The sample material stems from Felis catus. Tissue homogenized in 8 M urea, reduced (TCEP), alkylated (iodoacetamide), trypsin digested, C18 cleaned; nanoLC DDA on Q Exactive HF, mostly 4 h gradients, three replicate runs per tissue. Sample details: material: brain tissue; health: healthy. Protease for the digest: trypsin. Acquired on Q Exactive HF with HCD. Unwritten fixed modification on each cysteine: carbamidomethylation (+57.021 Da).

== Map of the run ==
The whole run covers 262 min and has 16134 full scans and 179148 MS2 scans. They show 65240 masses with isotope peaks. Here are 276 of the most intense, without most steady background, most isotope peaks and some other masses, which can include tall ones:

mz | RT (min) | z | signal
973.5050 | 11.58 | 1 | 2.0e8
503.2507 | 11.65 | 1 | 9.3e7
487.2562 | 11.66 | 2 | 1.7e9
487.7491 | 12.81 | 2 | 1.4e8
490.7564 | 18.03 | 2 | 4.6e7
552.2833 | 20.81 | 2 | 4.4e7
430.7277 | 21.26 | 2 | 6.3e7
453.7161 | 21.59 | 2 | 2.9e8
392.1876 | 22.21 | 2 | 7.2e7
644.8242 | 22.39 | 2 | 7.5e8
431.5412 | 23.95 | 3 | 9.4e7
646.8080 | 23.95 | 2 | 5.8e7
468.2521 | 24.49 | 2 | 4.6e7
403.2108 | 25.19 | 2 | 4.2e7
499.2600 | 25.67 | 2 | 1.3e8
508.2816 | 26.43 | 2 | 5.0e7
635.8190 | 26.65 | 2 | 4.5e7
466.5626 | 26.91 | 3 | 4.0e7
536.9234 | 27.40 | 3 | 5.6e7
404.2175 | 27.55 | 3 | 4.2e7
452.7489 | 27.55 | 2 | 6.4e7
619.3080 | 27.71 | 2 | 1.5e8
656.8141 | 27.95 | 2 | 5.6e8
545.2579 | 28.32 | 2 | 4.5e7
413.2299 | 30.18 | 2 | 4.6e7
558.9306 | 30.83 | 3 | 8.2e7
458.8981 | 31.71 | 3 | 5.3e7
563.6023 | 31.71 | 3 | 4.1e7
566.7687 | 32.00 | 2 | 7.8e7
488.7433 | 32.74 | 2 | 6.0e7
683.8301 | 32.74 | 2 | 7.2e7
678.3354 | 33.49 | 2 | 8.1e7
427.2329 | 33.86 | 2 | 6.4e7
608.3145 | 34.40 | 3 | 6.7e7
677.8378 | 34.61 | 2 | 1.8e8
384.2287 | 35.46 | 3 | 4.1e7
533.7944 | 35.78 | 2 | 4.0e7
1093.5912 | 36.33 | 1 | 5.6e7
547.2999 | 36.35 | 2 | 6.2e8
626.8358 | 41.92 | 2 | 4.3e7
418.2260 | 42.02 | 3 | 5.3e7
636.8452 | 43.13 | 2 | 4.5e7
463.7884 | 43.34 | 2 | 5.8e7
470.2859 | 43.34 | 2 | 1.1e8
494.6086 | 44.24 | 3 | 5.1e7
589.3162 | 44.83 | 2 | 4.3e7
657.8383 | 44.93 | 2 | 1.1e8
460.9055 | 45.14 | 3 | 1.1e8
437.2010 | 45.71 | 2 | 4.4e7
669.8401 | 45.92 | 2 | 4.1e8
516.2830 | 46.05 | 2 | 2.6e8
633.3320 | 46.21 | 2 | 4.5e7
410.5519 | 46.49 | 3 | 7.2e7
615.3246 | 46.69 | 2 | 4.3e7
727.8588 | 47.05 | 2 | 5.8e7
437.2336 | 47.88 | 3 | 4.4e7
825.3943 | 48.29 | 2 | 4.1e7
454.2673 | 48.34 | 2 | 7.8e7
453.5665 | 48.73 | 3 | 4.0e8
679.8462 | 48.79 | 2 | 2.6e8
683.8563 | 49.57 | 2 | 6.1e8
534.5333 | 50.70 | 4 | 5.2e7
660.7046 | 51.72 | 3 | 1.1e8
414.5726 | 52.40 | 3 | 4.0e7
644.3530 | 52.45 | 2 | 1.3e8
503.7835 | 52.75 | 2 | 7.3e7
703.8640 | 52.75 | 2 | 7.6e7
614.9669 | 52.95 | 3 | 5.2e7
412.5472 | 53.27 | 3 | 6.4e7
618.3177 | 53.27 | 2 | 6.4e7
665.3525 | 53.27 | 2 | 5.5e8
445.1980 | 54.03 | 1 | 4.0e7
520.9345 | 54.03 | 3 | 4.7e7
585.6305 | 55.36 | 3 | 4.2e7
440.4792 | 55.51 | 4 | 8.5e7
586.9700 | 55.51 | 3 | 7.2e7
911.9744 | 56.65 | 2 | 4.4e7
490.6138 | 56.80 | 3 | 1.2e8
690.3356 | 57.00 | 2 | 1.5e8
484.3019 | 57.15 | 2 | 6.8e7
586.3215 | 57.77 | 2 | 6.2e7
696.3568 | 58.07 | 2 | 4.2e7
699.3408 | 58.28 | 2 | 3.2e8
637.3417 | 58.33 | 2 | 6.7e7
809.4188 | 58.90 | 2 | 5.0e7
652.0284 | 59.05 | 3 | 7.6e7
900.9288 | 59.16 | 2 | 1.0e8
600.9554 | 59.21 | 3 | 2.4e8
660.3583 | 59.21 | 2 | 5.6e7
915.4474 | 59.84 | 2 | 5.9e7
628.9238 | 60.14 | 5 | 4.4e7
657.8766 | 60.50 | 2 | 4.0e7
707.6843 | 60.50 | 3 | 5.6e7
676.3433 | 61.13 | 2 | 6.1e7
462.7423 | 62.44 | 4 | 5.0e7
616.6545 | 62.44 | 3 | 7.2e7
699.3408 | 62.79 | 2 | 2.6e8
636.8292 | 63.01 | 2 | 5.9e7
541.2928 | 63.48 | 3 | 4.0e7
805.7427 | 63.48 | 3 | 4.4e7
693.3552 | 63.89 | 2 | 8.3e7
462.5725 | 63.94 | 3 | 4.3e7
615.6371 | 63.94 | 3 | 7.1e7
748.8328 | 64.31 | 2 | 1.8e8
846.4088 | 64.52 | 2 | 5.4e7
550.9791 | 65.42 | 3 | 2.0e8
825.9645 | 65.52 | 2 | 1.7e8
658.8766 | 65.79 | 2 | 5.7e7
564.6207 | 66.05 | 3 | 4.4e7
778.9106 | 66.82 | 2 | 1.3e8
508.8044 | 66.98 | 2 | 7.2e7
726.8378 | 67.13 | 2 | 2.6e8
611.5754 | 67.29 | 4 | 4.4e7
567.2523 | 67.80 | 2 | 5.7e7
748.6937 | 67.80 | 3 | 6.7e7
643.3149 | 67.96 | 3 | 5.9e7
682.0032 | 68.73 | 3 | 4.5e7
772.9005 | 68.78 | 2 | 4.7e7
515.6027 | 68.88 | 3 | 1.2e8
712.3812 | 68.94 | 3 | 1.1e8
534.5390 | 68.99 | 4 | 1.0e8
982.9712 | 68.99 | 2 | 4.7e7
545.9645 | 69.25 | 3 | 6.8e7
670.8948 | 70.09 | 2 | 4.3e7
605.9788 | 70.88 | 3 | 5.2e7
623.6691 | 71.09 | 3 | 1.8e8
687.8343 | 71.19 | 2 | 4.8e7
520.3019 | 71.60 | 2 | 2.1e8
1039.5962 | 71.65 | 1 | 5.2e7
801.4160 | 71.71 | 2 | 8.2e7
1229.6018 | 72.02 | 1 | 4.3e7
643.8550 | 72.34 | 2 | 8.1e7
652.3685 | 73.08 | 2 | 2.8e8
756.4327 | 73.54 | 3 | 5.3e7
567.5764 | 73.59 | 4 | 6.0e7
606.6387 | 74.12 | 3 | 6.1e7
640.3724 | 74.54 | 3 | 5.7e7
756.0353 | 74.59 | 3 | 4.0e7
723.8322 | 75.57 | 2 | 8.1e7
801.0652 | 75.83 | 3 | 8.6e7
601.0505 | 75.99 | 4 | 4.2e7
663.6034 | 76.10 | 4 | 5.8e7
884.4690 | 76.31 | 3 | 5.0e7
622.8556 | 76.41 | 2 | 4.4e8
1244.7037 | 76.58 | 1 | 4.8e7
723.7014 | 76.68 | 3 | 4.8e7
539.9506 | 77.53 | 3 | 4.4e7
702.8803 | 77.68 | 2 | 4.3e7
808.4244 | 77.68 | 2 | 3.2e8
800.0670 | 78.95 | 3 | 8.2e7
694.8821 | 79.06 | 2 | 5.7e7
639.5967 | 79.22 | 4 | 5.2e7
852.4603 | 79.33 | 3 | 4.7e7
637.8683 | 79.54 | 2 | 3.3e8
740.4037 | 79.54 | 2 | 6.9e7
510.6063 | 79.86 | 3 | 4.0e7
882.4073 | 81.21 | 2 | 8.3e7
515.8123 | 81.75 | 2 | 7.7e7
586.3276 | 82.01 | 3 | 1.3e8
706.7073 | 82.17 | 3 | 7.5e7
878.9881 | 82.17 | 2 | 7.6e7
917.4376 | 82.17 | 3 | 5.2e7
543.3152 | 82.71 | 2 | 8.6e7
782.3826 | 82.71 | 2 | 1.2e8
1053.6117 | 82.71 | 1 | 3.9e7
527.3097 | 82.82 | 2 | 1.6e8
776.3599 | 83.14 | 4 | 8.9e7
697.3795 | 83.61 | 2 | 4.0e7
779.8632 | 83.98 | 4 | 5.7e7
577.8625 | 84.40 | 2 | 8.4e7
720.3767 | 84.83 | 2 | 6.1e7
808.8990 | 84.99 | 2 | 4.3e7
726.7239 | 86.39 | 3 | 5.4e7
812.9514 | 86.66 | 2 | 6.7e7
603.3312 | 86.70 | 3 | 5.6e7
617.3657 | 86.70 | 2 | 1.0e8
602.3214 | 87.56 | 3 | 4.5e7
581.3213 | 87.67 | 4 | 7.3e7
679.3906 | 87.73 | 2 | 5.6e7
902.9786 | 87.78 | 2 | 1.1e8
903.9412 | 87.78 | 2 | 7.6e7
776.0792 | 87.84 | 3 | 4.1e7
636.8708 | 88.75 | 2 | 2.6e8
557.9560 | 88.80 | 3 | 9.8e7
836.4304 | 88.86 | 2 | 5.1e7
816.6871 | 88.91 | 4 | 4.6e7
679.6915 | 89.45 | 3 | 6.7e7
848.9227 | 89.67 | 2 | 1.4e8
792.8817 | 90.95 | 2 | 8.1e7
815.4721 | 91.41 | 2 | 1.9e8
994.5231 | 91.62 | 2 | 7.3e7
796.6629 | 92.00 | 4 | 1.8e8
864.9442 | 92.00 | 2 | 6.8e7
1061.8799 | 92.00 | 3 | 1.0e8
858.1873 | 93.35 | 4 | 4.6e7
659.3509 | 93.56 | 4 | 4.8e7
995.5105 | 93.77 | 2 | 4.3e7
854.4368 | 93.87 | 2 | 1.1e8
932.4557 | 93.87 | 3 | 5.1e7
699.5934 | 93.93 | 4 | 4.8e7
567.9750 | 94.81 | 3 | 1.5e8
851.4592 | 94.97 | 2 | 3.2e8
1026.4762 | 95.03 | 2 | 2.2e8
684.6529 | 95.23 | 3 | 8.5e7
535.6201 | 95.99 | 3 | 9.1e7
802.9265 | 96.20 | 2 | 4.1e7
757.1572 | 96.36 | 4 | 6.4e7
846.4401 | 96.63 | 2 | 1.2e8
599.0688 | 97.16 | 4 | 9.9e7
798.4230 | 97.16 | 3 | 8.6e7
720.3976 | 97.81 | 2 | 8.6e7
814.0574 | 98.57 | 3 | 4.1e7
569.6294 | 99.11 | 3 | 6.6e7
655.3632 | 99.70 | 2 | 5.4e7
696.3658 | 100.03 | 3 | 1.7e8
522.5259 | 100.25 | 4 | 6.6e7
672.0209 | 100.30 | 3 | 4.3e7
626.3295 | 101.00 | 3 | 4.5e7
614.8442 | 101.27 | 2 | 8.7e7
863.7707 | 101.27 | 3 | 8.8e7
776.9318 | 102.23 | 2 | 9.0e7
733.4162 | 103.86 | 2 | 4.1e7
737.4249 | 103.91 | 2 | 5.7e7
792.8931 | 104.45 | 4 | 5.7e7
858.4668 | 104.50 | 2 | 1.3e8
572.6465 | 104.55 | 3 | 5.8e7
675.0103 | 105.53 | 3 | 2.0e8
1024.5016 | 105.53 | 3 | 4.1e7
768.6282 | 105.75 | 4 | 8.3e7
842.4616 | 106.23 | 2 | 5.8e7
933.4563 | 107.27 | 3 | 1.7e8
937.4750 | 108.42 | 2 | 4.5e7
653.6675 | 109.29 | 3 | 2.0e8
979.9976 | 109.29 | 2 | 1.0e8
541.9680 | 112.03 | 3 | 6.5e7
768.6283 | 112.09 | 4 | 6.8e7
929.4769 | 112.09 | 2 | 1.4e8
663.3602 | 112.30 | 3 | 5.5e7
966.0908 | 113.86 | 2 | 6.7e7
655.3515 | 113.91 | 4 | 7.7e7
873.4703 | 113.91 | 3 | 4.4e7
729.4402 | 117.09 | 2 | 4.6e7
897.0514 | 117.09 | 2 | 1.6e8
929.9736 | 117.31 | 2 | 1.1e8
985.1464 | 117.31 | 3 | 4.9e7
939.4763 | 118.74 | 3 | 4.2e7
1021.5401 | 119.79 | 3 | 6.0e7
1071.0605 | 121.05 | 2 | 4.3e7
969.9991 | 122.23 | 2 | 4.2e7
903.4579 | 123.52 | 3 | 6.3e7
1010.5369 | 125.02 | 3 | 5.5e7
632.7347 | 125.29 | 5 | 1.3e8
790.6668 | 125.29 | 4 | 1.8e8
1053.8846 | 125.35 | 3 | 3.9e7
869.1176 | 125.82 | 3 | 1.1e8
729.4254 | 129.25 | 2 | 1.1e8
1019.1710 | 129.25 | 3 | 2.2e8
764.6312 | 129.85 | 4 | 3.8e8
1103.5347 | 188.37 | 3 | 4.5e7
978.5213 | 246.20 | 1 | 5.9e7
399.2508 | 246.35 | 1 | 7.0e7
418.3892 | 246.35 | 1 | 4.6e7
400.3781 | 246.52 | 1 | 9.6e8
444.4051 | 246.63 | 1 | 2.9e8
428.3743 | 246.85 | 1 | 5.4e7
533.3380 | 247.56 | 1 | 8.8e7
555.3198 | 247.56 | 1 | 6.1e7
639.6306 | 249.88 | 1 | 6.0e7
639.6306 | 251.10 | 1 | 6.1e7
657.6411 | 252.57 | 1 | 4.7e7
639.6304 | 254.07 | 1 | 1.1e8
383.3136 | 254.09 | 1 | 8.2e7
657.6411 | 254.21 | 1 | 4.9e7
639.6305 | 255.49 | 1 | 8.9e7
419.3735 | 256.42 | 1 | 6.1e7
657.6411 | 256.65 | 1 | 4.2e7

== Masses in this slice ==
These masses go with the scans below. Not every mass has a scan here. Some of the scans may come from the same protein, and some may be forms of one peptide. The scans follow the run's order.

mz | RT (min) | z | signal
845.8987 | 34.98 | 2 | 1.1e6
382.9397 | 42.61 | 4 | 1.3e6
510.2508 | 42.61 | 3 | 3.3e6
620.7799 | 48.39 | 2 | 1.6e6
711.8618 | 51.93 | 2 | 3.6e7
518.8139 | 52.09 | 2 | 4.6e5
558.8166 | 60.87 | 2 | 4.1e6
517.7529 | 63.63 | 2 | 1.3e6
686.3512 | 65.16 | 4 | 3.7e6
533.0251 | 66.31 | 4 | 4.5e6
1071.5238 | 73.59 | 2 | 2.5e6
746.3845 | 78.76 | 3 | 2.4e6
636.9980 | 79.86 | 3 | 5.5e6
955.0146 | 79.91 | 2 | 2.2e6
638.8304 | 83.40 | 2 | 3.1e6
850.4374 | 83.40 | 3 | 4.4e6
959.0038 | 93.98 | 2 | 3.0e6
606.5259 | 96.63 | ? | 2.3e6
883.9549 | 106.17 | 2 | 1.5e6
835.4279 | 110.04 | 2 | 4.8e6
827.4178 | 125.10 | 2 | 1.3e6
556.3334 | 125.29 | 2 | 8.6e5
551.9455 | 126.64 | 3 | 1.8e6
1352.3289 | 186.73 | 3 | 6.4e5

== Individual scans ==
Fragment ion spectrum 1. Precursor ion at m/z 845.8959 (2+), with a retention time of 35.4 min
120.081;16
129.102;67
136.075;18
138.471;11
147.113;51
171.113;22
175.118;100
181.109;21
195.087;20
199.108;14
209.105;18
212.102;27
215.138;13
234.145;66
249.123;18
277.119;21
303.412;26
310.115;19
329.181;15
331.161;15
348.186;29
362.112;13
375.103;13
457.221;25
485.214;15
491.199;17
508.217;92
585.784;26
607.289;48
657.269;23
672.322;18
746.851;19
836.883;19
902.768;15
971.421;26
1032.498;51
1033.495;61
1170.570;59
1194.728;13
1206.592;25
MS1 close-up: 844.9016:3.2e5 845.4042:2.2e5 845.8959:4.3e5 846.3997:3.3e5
Fragment matches:
- y4, 508.217
- y1-18, 129.102
- y2, 234.145
- y1, 147.113
- y5, 607.289
- y3, 348.186
- b9, 971.421
- a4, 457.221
- y11, 1206.592
- b6, 657.269
- internal AH-28, 181.109
- b2, 277.119
- internal HG, 195.087
- internal HGD, 310.115
- parent-18^2, 836.883
- a2, 249.123
- y12^2, 672.322
- internal AH, 209.105
- y4-17, 491.199
- imm. F, 120.081
- b4, 485.214
- internal NTI, 329.181
- y3-17, 331.161
- internal TI, 215.138
- internal CNS, 362.112
Peptide call: FEAHGDVNTIVCNSK
Probability: 99%

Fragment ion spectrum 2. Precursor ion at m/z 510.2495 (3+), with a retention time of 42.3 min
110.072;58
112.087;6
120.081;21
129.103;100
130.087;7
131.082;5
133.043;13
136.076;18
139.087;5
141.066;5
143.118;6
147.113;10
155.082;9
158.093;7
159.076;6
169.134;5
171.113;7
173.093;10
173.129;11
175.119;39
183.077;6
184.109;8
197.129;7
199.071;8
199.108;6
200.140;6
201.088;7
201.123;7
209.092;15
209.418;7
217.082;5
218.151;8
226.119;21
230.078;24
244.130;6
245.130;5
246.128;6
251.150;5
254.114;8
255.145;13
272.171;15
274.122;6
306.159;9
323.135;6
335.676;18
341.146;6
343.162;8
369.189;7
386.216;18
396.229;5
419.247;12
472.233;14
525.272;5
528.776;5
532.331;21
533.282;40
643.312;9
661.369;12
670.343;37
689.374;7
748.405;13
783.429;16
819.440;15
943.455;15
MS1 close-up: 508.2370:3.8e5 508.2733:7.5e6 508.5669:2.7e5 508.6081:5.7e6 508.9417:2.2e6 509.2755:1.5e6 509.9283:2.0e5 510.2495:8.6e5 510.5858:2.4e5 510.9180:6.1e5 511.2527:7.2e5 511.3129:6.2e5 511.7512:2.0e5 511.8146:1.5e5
Fragment matches:
- imm. H, 110.072
- y4, 533.282
- y1, 175.119
- y5, 670.343
- internal DN, 230.078
- imm. F, 120.081
- b2-18, 226.119
- y3, 386.216
- y5^2, 335.676
- y6, 783.429
- y2, 272.171
- y7, 943.455
- y7^2, 472.233
- y2-17, 255.145
- imm. C(cam), 133.043
- y10^2, 643.312
- internal DNL, 343.162
- y1-17, 158.093
- y3-17, 369.189
- internal LC-28, 246.128
- imm. R-17, 112.087
- b3-18, 341.146
- internal LC, 274.122
- b2, 244.130
- y8^2, 528.776
- internal LH, 251.150
Peptide call: DKDNLCLHFNPR
Probability: 98%

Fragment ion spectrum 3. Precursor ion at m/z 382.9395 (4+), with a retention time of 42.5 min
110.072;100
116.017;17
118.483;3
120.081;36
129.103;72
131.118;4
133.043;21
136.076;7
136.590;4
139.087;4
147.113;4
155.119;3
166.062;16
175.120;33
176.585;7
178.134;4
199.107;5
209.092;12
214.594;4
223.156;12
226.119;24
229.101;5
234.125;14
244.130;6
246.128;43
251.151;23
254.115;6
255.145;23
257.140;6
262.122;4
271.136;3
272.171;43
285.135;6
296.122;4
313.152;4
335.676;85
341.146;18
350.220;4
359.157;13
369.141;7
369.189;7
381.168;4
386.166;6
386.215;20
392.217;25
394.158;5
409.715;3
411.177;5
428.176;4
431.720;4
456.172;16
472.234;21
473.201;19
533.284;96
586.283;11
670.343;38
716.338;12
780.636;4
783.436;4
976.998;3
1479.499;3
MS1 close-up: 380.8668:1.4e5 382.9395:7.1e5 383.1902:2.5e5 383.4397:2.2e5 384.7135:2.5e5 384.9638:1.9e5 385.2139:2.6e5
Same neutral mass as scan 2, in a different charge state and at about the same time. Recurring here: scan 2's b2, y1, y2, y3, y4, y5, y5^2 and y7^2.
Fragment matches:
- imm. H, 110.072
- y4, 533.284
- y5^2, 335.676
- y2, 272.171
- y5, 670.343
- imm. F, 120.081
- y1, 175.120
- y6^2, 392.217
- b2-18, 226.119
- internal LH, 251.151
- y2-17, 255.145
- imm. C(cam), 133.043
- y7^2, 472.234
- y3, 386.215
- b4, 473.201
- b3-18, 341.146
- b4-17, 456.172
- b3, 359.157
- internal LH-28, 223.156
- b5, 586.283
- y3-17, 369.189
- b2, 244.130
- b5-17^2, 285.135
- y2^2, 136.590
Peptide call: DKDNLCLHFNPR
Probability: 99%

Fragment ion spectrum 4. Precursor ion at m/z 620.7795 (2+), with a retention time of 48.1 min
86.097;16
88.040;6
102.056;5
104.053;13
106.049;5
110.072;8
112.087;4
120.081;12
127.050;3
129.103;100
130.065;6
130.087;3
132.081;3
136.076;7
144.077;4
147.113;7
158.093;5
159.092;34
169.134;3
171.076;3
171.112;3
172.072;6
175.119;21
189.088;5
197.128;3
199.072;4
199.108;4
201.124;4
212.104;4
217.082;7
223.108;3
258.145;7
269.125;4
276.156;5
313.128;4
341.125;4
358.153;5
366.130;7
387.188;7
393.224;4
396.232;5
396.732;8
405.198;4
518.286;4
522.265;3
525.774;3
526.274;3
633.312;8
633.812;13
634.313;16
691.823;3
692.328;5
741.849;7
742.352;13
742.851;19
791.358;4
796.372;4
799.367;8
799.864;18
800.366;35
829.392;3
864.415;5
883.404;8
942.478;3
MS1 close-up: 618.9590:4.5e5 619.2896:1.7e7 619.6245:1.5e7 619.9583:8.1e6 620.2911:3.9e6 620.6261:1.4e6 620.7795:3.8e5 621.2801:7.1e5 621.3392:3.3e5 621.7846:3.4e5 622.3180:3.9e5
Fragment matches:
- y1-18, 129.103
- imm. W, 159.092
- imm. L/I, 86.097
- y7, 883.404
- y5, 633.312
- y1, 147.113
- internal SYD, 366.130
- y3-18, 387.188
- y2-18, 258.145
- imm. Y, 136.076
- b2, 172.072
- imm. D, 88.040
- imm. E, 102.056
- y2, 276.156
- b3, 358.153
- y4, 518.286
- y3, 405.198
- y6, 796.372
- a2, 144.077
- b3-17, 341.125
- y1-17, 130.087
Peptide call: NGWSYDIEEK
Probability: 99%

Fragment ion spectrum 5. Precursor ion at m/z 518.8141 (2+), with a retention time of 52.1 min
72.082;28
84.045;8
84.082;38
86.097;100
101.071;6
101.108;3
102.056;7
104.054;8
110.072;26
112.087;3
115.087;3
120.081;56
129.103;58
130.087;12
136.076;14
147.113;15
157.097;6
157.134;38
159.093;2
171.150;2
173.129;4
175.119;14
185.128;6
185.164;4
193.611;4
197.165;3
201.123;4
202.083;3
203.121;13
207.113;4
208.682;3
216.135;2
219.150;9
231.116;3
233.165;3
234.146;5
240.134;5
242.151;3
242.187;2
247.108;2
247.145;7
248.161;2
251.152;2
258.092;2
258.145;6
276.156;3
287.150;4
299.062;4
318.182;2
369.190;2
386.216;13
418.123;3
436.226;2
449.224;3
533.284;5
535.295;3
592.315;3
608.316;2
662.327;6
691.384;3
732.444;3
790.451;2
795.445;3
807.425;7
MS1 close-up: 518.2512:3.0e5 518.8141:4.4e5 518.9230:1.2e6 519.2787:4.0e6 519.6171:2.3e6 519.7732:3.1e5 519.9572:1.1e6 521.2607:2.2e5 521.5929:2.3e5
Fragment matches:
- imm. L/I, 86.097
- y1-18, 129.103
- imm. F, 120.081
- imm. K-17, 84.082
- y1, 147.113
- y1-17, 130.087
- imm. M, 104.054
- y2, 234.146
- internal FIGM, 449.224
- a1, 101.108
- y7, 795.445
- y5, 535.295
- y2-18, 216.135
- b2, 242.187
- internal FIG, 318.182
Peptide call: KLFIGMISK
Probability: 95%

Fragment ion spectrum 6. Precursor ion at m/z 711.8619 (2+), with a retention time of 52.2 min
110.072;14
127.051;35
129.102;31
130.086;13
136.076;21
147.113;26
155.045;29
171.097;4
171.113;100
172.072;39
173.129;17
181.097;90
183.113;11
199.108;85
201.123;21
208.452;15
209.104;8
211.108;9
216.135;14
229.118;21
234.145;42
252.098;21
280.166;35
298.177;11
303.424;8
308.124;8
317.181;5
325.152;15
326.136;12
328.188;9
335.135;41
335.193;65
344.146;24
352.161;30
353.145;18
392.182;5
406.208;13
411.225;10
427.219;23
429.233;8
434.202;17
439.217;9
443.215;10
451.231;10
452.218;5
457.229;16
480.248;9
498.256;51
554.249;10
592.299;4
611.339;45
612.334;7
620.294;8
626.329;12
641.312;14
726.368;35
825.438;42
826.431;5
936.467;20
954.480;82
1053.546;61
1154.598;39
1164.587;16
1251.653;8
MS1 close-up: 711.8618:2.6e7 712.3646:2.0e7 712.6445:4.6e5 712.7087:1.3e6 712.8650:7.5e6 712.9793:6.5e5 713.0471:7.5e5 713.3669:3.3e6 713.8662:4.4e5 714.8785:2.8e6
Fragment matches:
- internal PT-28, 171.113
- internal PT-18, 181.097
- internal PT, 199.108
- y8, 954.480
- y3, 335.193
- y9, 1053.546
- y4, 498.256
- y5, 611.339
- y2, 234.145
- y7, 825.438
- y10, 1154.598
- b2, 172.072
- internal PTV-18, 280.166
- y6, 726.368
- y1-18, 129.102
- b4-18, 352.161
- b2-17, 155.045
- y1, 147.113
- internal EVD, 344.146
- internal PTVE, 427.219
- imm. Y, 136.076
- internal VE, 229.118
- internal TV, 201.123
- b3-17, 252.098
- y8-18, 936.467
- b4-17, 353.145
- internal TV-28, 173.129
- internal EVDL, 457.229
- y2-18, 216.135
- internal PTVEVD, 641.312
- y1-17, 130.086
- internal EVD-18, 326.136
- y11^2, 626.329
- internal TV-18, 183.113
- internal PTV, 298.177
- internal VEVD, 443.215
- b5-18, 451.231
- internal VE-18, 211.108
- internal VEV, 328.188
- y4-18, 480.248
- y11, 1251.653
- internal TVEV, 429.233
- internal DLY, 392.182
- b5-17, 452.218
- y3-18, 317.181
Peptide call: GNPTVEVDLYTSK
Probability: 99%

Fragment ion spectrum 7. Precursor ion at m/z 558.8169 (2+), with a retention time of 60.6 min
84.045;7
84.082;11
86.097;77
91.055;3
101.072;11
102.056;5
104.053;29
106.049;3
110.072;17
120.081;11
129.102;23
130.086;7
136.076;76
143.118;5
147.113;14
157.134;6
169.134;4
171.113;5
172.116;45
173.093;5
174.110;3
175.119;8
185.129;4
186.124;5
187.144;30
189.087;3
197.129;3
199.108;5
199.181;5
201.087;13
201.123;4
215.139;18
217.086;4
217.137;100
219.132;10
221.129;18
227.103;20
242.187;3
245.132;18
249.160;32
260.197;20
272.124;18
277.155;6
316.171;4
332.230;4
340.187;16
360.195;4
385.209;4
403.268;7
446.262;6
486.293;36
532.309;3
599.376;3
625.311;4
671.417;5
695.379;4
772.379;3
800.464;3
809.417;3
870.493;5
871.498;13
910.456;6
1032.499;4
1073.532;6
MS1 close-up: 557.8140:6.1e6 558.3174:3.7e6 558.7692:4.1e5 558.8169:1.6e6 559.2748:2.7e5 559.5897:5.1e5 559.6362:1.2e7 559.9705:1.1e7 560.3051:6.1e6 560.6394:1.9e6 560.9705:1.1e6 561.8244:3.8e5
Fragment matches:
- imm. L/I, 86.097
- y1-18, 129.102
- y2, 260.197
- y1, 147.113
- imm. K-17, 84.082
- imm. E-18, 84.045
- y1-17, 130.086
- y4, 446.262
- imm. E, 102.056
- b2, 186.124
- y2-18, 242.187
Peptide call: KGAEREGEIK
Probability: 50%
Likely also present: YITLIYTNYEAGKK (3+, m/z 559.64): b2 277.155, y3 332.230, y4 403.268, y5 532.309, y7 809.417, y9 1073.532

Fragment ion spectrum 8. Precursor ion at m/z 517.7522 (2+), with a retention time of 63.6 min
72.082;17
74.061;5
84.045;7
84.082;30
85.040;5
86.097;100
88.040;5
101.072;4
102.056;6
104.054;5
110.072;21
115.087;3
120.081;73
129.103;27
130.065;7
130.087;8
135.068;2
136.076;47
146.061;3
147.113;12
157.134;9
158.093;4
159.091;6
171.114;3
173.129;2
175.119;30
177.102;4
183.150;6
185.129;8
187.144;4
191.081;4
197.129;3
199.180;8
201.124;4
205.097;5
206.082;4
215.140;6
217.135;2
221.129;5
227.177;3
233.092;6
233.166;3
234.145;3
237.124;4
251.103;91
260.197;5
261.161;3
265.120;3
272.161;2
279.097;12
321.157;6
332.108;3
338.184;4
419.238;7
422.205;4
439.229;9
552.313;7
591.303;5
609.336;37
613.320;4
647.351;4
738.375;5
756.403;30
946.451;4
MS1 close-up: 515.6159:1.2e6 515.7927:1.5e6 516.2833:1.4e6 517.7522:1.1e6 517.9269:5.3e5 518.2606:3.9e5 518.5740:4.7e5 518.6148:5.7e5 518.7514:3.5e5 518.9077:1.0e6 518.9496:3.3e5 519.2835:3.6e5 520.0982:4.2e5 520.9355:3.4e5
Fragment matches:
- imm. L/I, 86.097
- a2, 251.103
- imm. F, 120.081
- imm. Y, 136.076
- y5, 609.336
- y6, 756.403
- y1, 175.119
- b2, 279.097
- y3, 439.229
- y4, 552.313
- internal LT, 215.140
- y2-17, 321.157
- imm. T, 74.061
- internal FG, 205.097
- a1, 88.040
- y1-17, 158.093
- y2, 338.184
- internal FG-28, 177.102
- internal LT-28, 187.144
- internal TY-28, 237.124
- y3-17, 422.205
- internal GL, 171.114
- internal TY, 265.120
- internal LT-18, 197.129
- internal GLT, 272.161
Peptide call: DYFGLTYR
Probability: 99%

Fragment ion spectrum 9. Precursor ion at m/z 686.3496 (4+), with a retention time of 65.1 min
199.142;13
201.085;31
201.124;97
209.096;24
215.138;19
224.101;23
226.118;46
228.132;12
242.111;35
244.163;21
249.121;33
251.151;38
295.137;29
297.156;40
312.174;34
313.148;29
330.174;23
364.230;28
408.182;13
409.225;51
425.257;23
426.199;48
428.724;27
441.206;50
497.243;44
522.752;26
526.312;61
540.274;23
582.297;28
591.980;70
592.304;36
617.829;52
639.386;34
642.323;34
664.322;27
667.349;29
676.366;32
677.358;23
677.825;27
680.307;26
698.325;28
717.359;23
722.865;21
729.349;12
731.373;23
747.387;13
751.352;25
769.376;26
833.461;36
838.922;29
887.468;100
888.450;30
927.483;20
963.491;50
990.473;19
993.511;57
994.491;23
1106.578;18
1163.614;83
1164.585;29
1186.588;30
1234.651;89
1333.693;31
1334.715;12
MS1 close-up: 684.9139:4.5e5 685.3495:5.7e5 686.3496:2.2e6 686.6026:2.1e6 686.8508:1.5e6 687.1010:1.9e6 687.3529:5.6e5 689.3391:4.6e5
Fragment matches:
- y17^2, 887.468
- b2, 201.124
- y11, 1234.651
- y10, 1163.614
- y17^3, 591.980
- y4, 526.312
- y8, 993.511
- y11^2, 617.829
- internal PGSAQ, 441.206
- internal PGA, 226.118
- y8^2, 497.243
- y7, 833.461
- internal GSP, 242.111
- y5, 639.386
- y2, 312.174
- y12, 1333.693
- internal AE, 201.085
- internal SPGA, 313.148
- y16^2, 838.922
- y12^2, 667.349
- y10^2, 582.297
- b10, 769.376
- b10-18, 751.352
- y13^2, 731.373
- internal PGSAQV, 540.274
- internal GSP-18, 224.101
- y3, 425.257
- a3, 244.163
- y13-17^2, 722.865
- internal LT, 215.138
- y9, 1106.578
- internal QV, 228.132
Peptide call: SLAGGSPGAAEAPGSAQVAGLCGHLTLHR
Probability: 99%

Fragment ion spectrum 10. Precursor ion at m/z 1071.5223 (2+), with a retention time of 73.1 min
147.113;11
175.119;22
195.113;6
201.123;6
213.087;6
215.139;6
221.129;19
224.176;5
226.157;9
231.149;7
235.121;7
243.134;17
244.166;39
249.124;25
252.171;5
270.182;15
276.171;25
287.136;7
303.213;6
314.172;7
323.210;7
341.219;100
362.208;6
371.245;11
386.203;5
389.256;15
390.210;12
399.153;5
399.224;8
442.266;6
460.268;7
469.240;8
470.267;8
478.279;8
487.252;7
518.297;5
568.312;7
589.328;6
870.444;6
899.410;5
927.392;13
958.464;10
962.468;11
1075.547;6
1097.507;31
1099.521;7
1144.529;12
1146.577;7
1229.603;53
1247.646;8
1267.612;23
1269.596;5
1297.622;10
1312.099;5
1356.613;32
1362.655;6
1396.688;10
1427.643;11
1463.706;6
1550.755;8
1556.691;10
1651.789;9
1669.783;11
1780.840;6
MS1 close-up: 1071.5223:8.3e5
Fragment matches:
- b2, 249.124
- y1, 175.119
- a2, 221.129
- y7, 962.468
- y14, 1651.789
- y13, 1550.755
- y10, 1247.646
- y9, 1146.577
- y8, 1075.547
- y11, 1362.655
- y2, 303.213
- b3, 362.208
- y12, 1463.706
- y15, 1780.840
Peptide call: TFLETSTDTAITNEWEKR
Probability: 99%

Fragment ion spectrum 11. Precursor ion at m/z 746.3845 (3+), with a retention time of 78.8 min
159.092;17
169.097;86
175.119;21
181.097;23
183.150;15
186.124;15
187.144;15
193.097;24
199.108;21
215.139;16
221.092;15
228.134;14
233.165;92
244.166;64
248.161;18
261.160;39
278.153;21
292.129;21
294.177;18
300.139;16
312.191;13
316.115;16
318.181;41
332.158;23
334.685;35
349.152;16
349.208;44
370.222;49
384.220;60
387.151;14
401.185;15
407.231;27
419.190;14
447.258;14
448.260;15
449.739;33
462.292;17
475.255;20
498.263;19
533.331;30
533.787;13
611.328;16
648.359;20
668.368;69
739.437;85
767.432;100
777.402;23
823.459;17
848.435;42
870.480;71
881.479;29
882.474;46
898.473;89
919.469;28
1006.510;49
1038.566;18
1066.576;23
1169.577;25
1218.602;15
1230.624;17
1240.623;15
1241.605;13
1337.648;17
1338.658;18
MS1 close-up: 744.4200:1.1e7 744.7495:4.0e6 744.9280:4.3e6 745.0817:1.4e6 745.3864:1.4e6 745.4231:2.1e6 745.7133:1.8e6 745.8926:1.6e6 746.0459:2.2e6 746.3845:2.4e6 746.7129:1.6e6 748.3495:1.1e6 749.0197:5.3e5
Fragment matches: nothing assigned
Peptide call: no confident match

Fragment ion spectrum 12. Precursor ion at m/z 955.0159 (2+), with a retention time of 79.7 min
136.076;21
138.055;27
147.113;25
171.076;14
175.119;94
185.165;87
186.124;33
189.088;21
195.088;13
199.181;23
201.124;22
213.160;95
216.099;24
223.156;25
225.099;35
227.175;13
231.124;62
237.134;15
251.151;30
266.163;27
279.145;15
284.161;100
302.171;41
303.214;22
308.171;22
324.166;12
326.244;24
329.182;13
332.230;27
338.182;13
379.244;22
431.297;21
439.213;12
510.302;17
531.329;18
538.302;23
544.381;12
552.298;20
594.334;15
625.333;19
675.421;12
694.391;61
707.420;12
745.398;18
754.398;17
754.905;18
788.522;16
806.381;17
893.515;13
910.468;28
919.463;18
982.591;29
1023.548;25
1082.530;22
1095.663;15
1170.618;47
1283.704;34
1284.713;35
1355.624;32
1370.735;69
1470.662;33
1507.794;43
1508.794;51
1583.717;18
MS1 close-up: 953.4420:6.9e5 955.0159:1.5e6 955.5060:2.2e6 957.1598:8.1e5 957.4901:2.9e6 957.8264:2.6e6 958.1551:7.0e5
Fragment matches:
- b2, 213.160
- y1, 175.119
- a2, 185.165
- y12, 1470.662
- y11, 1355.624
- b3, 326.244
- y2, 303.214
- y8, 1082.530
- imm. Y, 136.076
- y4, 531.329
- y7, 919.463
- y6, 806.381
Peptide call: VILLDGSEYICDVEKR
Probability: 90%
Likely also present: STLVHSLFLTDLYKDR (2+, m/z 954.51): b2 189.088, b3 302.171, b5 538.302, b6 625.333, y5 694.391, y7 910.468, y8 1023.548, y9 1170.618, y10 1283.704, y11 1370.735, y12 1507.794

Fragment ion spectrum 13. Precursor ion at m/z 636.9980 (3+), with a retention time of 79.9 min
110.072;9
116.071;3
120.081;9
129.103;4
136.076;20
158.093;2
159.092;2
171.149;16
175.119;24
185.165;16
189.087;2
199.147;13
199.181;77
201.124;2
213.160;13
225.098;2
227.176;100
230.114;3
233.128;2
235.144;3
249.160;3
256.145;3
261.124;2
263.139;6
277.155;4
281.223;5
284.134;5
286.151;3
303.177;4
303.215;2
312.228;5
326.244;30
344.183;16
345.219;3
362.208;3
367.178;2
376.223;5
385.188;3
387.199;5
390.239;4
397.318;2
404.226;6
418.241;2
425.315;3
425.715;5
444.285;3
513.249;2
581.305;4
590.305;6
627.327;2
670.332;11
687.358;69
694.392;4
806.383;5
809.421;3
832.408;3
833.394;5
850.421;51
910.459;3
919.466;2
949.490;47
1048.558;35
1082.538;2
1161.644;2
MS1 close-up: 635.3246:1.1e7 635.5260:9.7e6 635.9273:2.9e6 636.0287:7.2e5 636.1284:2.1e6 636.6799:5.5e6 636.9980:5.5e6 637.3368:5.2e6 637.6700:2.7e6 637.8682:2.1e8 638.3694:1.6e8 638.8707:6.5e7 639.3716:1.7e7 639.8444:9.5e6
The same neutral mass as scan 12, at another charge and at about the same time. The peaks in common include that scan's b2, b3, y1, y2, y6, y7 and y8.
Fragment matches:
- b3, 326.244
- y1, 175.119
- imm. Y, 136.076
- a2, 185.165
- b2, 213.160
- y6, 806.383
- y1-17, 158.093
- y2, 303.215
- y7, 919.466
- y8, 1082.538
Peptide call: VILLDGSEYICDVEKR
Probability: 90%
Likely also present: LLVVYPWTQR (2+, m/z 637.87): b2 227.176, y2 303.177, y3 404.226, b4 425.315, y4 590.305, y5 687.358, y6 850.421, y7 949.490, y8 1048.558, y9 1161.644

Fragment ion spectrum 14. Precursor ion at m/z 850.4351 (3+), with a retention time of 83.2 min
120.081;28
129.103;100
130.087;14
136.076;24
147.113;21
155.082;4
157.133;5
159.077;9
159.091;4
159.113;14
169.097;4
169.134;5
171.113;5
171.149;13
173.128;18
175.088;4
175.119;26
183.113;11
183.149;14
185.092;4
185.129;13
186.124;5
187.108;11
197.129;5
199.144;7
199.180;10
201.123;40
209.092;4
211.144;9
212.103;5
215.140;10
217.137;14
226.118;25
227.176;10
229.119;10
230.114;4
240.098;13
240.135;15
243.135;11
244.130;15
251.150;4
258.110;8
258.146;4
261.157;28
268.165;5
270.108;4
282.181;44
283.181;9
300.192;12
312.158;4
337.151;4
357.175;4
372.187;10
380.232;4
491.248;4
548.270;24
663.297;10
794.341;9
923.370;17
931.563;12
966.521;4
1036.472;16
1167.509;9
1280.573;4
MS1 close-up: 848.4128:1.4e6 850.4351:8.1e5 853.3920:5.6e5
Fragment matches:
- y1-18, 129.103
- b3-18, 282.181
- b2, 201.123
- y2, 261.157
- y5, 548.270
- y1, 147.113
- a2, 173.128
- y8, 923.370
- y9, 1036.472
- y2-17, 244.130
- y1-17, 130.087
- b3, 300.192
- b2-18, 183.113
- y6, 663.297
- y3-18, 372.187
- y10, 1167.509
- y7, 794.341
- y4, 491.248
- internal VEQ, 357.175
- y11, 1280.573
Peptide call: LSVVEQEKIDKLMIEMDGTENK
Probability: 99%

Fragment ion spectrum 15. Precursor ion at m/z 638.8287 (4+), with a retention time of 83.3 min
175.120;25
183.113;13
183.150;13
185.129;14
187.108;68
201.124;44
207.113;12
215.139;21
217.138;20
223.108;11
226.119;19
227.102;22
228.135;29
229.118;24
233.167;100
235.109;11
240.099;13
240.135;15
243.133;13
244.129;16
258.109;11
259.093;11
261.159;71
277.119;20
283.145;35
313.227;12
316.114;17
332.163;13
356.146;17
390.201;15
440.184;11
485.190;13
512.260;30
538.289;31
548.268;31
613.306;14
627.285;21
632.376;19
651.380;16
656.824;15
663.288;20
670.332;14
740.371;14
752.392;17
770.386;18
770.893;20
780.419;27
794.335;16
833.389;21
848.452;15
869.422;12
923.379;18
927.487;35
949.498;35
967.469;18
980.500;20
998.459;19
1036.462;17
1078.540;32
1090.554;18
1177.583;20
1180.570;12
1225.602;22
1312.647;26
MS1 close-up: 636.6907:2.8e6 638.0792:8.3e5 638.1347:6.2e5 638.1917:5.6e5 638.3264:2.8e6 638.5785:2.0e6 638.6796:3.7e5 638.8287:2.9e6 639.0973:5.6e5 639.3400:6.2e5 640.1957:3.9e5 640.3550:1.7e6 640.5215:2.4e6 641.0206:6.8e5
Fragment matches:
- y2, 261.159
- b2, 201.124
- y5, 548.268
- y8, 923.379
- y9, 1036.462
- y2-17, 244.129
- y7, 794.335
- y3, 390.201
- b2-18, 183.113
Peptide call: LSVVEQEKIDKLMIEMDGTENK with an M+3 precursor
Probability: 85%
Close rivals: LSVVEQ[Deamidated]EKIDKLMIEMDGTENK with an M+2 precursor (5%)

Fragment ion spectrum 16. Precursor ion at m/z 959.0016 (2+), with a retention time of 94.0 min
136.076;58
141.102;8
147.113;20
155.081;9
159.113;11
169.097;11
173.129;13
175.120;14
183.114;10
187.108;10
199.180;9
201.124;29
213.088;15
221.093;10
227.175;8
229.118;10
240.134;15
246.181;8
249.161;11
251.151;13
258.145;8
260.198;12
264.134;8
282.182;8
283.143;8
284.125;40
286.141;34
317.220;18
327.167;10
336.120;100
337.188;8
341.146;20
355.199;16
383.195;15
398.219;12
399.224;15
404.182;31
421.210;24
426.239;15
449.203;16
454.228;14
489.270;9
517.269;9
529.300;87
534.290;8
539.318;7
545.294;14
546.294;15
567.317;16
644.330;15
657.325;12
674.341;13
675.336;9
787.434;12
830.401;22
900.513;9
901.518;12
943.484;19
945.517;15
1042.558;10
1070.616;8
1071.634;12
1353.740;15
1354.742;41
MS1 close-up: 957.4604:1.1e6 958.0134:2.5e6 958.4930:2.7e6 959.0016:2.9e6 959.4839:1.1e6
Fragment matches: nothing assigned
Peptide call: unidentified
Part of the spectrum fits: ISVGSDSDLVIWDPDAVK (2+, m/z 958.48): y1 147.113, b2 201.124, y2 246.181, y3 317.220, y5 529.300, y7 830.401, y8 943.484, y9 1042.558

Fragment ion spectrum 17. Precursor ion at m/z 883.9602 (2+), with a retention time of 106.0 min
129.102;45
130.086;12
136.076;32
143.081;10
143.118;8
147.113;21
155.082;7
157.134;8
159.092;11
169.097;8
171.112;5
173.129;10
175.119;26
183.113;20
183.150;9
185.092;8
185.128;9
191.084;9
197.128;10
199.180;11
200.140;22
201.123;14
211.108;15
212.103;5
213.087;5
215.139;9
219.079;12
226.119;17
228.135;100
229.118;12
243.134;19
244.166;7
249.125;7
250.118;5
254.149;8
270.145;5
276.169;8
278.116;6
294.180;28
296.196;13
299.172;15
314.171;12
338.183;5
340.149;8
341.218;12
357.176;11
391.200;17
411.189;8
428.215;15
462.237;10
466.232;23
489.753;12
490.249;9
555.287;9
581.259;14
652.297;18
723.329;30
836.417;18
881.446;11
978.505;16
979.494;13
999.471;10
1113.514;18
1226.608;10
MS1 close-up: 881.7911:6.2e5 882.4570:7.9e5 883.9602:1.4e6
Fragment matches:
- b2, 228.135
- y1-18, 129.102
- imm. Y, 136.076
- y7, 723.329
- y2, 294.180
- y4, 466.232
- a2, 200.140
- y1, 147.113
- internal LE, 243.134
- y10, 1113.514
- y6, 652.297
- y8, 836.417
- y3-18, 391.200
- internal NLEA, 428.215
- b2-17, 211.108
- internal AIN, 299.172
- y5, 581.259
- internal LEA, 314.171
- y1-17, 130.086
- b3, 341.218
- internal NLE, 357.176
- y11, 1226.608
- internal AINY, 462.237
- internal AA, 143.081
- y9, 999.471
- internal LE-28, 215.139
- internal AI, 185.128
- internal AI-28, 157.134
- y2-18, 276.169
- internal NY, 278.116
- internal NY-28, 250.118
Peptide call: LNLEAINYLAADGDFK
Probability: 99%

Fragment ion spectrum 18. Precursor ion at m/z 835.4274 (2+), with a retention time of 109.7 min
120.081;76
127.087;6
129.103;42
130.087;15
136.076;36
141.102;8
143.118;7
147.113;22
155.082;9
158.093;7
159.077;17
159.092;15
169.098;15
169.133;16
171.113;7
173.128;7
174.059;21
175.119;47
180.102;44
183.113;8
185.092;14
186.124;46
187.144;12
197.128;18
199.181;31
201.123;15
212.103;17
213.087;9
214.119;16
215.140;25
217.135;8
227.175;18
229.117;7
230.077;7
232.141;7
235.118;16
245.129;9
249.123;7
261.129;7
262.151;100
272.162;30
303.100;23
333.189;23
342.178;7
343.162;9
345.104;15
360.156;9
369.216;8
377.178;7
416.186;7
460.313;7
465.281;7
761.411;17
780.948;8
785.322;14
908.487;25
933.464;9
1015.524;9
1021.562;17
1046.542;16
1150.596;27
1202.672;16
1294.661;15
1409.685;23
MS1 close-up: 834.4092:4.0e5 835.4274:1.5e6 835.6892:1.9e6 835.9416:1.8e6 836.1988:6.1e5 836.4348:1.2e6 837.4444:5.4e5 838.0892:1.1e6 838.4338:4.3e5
Fragment matches:
- imm. F, 120.081
- y1, 175.119
- y10, 1150.596
- y8, 908.487
- y3, 333.189
- y13, 1409.685
- b2-64, 197.128
- y7, 761.411
- y9, 1021.562
- y12, 1294.661
- y1-17, 158.093
- b2, 261.129
Peptide call: LM[Oxidation]DGSEIFSLLDSAR
Probability: 90%

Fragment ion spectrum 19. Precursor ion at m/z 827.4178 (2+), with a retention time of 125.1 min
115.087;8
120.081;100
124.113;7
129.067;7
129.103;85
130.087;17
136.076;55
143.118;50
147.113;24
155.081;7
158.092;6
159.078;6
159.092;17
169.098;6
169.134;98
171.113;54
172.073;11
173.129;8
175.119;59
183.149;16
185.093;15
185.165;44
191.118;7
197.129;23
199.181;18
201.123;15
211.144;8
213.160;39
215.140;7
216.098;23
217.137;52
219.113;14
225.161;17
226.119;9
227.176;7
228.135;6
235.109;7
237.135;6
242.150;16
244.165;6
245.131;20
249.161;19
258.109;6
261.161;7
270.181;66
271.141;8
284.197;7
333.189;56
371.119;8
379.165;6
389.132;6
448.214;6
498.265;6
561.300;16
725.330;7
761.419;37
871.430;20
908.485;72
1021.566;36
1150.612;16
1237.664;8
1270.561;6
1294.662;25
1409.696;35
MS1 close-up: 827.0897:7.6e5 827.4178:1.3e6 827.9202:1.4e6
Relative to scan 18, the neutral mass is about 16.02 Da lighter. Shared peaks include scan 18's y1, y3, y7, y8, y9, y10, y12 and y13.
Fragment matches:
- imm. F, 120.081
- y8, 908.485
- y1, 175.119
- y3, 333.189
- a2, 217.137
- y7, 761.419
- y9, 1021.566
- y13, 1409.696
- y12, 1294.662
- b2, 245.131
- y10, 1150.612
- y5, 561.300
- y11, 1237.664
- internal DGSE, 389.132
- y1-17, 158.092
- y4, 448.214
Peptide call: LMDGSEIFSLLDSAR
Probability: 99%

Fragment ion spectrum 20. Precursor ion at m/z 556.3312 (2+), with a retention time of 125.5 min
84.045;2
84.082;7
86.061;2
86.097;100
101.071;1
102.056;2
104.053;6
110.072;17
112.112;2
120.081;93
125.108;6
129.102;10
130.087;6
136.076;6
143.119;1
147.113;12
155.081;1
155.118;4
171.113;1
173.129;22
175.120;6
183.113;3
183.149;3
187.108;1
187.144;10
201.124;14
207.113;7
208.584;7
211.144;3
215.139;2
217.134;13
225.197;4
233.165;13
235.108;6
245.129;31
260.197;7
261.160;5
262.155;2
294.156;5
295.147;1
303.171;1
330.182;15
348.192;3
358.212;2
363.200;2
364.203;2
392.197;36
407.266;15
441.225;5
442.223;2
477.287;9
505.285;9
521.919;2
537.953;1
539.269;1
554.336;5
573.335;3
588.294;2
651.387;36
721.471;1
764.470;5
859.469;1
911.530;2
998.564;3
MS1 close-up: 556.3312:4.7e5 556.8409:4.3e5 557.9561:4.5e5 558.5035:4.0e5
Fragment matches:
- imm. L/I, 86.097
- imm. F, 120.081
- y5, 651.387
- internal PFF, 392.197
- internal PF, 245.129
- a2, 173.129
- y3, 407.266
- b3-18, 330.182
- b2, 201.124
- internal FL-28, 233.165
- internal PF-28, 217.134
- y1, 147.113
- y1-18, 129.102
- internal FLPF, 505.285
- internal SF-28, 207.113
- y2, 260.197
- imm. K-17, 84.082
- internal SF, 235.108
- y1-17, 130.087
- internal FL, 261.160
- y6, 764.470
- y4, 554.336
- b2-18, 183.113
- internal LP, 211.144
- internal LP-28, 183.149
- b3, 348.192
- y8, 998.564
- internal FLP, 358.212
- internal FF, 295.147
Peptide call: LSFLPFFLK
Probability: 99%

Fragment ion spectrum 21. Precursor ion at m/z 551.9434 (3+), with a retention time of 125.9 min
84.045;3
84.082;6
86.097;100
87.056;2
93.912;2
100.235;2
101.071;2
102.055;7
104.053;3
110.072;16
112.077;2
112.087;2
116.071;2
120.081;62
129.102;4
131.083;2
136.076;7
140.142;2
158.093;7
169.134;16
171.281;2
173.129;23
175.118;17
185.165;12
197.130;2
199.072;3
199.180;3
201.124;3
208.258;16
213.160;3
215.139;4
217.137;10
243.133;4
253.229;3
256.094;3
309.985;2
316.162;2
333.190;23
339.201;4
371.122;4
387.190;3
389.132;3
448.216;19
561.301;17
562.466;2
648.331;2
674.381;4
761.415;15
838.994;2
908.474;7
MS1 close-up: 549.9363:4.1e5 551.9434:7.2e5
The same neutral mass as scan 19, at another charge. Shared peaks include that scan's y1, y3, y4, y5, y7 and y8.
Fragment matches:
- imm. L/I, 86.097
- imm. F, 120.081
- y3, 333.190
- internal SL-28, 173.129
- y4, 448.216
- y1, 175.118
- y5, 561.301
- y7, 761.415
- a2, 217.137
- y1-17, 158.093
- imm. E, 102.055
- y8, 908.474
- internal EI-28, 215.139
- y6, 674.381
- internal EI, 243.133
- internal SL, 201.124
- internal DGSE, 389.132
- imm. M, 104.053
- imm. E-18, 84.045
- internal GSEI, 387.190
- y3-17, 316.162
- imm. R-17, 112.087
Peptide call: LMDGSEIFSLLDSAR
Probability: 99%

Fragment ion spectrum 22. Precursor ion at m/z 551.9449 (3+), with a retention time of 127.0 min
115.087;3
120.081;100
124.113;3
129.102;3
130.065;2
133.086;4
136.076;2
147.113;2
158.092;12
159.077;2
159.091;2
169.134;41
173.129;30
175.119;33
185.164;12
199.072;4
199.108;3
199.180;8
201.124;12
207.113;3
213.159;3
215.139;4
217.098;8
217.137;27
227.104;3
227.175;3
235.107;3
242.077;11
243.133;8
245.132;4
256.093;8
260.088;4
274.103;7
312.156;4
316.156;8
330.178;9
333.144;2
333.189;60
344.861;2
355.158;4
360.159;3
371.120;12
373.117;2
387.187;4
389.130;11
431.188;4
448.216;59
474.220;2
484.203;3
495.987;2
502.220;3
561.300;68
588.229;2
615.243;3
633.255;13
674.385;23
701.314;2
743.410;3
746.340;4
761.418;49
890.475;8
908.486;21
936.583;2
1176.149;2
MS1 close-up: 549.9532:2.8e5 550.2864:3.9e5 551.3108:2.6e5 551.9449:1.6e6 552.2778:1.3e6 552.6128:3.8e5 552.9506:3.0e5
The same precursor as scan 21. The peaks in common include scan 21's y1, y3, y4, y5, y6, y7 and y8.
Fragment matches:
- imm. F, 120.081
- y5, 561.300
- y3, 333.189
- y4, 448.216
- y7, 761.418
- y1, 175.119
- internal SL-28, 173.129
- a2, 217.137
- y6, 674.385
- y8, 908.486
- b6, 633.255
- y1-17, 158.092
- internal SL, 201.124
- internal DGS-18, 242.077
- internal DGSE, 389.130
- internal FS-18, 217.098
- internal GSE-18, 256.093
- internal EI, 243.133
- internal LL-28, 199.180
- y8-18, 890.475
- internal GSE, 274.103
- internal DGS, 260.088
- y4-17, 431.188
- internal GSEI, 387.187
- b7, 746.340
- internal EI-28, 215.139
- b2, 245.132
- b3, 360.159
- internal FS, 235.107
- b6-18, 615.243
- y7-18, 743.410
- internal LL, 227.175
- internal FS-28, 207.113
- internal SA, 159.077
Peptide call: LMDGSEIFSLLDSAR
Probability: 99%

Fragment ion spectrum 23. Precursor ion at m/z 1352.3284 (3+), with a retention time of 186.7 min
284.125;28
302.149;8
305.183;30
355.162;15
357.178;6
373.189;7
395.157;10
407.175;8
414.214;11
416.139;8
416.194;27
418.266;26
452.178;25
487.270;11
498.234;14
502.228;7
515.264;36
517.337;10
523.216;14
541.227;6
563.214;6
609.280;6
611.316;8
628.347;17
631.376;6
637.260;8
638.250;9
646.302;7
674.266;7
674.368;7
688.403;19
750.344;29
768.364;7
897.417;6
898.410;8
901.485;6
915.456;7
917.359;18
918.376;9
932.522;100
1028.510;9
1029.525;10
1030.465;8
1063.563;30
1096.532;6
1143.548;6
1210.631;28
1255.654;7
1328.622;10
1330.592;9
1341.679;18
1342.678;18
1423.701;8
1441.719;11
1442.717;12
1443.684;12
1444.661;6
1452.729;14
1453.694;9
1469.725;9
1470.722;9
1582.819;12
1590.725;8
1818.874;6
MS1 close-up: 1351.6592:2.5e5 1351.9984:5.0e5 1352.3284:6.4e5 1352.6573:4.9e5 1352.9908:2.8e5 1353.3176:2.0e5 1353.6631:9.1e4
Fragment matches:
- internal PFGNV, 515.264
- y3, 305.183
- b8-18, 750.344
- b3, 284.125
- internal PFGN, 416.194
- b5-18, 452.178
- internal PQE, 355.162
- b6-18, 523.216
- b13 isotope, 1442.717
- internal IYH, 414.214
- b13, 1441.719
- b12, 1328.622
- b4-18, 395.157
- b10, 1028.510
- b7-17, 638.250
- y13-18, 1453.694
- b13-18, 1423.701
- b7-18, 637.260
- internal GDQD, 416.139
- internal PFG, 302.149
- internal PQEF, 502.228
- b8, 768.364
- b6, 541.227
- internal QDL, 357.178
- y9-17, 901.485
- b9-18, 897.417
Peptide call: EGPEGANLFIYHLPQEFGDQDLLQM[Oxidation]FMPFGNVVSAK
Probability: 35%
Close rivals: EGPEGANLFIYHLPQEFGDQDLLQMFM[Oxidation]PFGNVVSAK (25%)

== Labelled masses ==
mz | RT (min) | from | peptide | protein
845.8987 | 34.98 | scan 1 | FEAHGDVNTIVCNSK | LGALS1
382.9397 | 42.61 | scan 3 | DKDNLCLHFNPR | LGALS1
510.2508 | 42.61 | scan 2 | DKDNLCLHFNPR | LGALS1
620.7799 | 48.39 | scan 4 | NGWSYDIEEK | NDUFS4
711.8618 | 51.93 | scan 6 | GNPTVEVDLYTSK | ENO1
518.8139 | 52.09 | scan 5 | KLFIGMISK | CELF1
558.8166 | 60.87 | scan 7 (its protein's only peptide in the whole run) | KGAEREGEIK (uncertain) | FAM180B, if the peptide is right (rests on one peptide)
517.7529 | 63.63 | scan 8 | DYFGLTYR | EPB41L3
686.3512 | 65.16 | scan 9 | SLAGGSPGAAEAPGSAQVAGLCGHLTLHR | APLP1
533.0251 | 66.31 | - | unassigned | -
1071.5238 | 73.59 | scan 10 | TFLETSTDTAITNEWEKR | EPB41L3
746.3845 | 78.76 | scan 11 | unassigned | -
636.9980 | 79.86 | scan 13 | VILLDGSEYICDVEKR | EPB41L3
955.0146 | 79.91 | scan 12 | VILLDGSEYICDVEKR | EPB41L3
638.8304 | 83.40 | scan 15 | LSVVEQEKIDKLMIEMDGTENK with an M+3 precursor | ENO1
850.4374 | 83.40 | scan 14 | LSVVEQEKIDKLMIEMDGTENK | ENO1
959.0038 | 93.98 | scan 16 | unassigned | -
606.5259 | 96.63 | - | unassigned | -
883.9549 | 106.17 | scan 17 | LNLEAINYLAADGDFK | LGALS1
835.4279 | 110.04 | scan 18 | LM[Oxidation]DGSEIFSLLDSAR | EPB41L3
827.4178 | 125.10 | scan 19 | LMDGSEIFSLLDSAR | EPB41L3
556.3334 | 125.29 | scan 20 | LSFLPFFLK | DBT
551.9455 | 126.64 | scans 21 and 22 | LMDGSEIFSLLDSAR | EPB41L3
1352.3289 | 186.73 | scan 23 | EGPEGANLFIYHLPQEFGDQDLLQM[Oxidation]FMPFGNVVSAK (only a guess) | CELF1, if the peptide is right

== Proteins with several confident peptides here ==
- Scans 1, 2, 3 and 17: 3 peptides of Galectin (LGALS1, A0ABI8A295). These scans cover residues 103-129 and 178-193 of its 200 residues.
- Scans 6, 14 and 15: 2 peptides of phosphopyruvate hydratase (ENO1, A0ABI8AHC4). These scans cover residues 16-28 and 82-103 of its 438 residues.
- Scans 8, 10, 12, 13, 18, 19, 21 and 22: 4 peptides of FERM domain-containing protein (EPB41L3, A0ABI7W948). These scans cover residues 137-152, 172-179, 783-800 and 1134-1148 of its 1434 residues.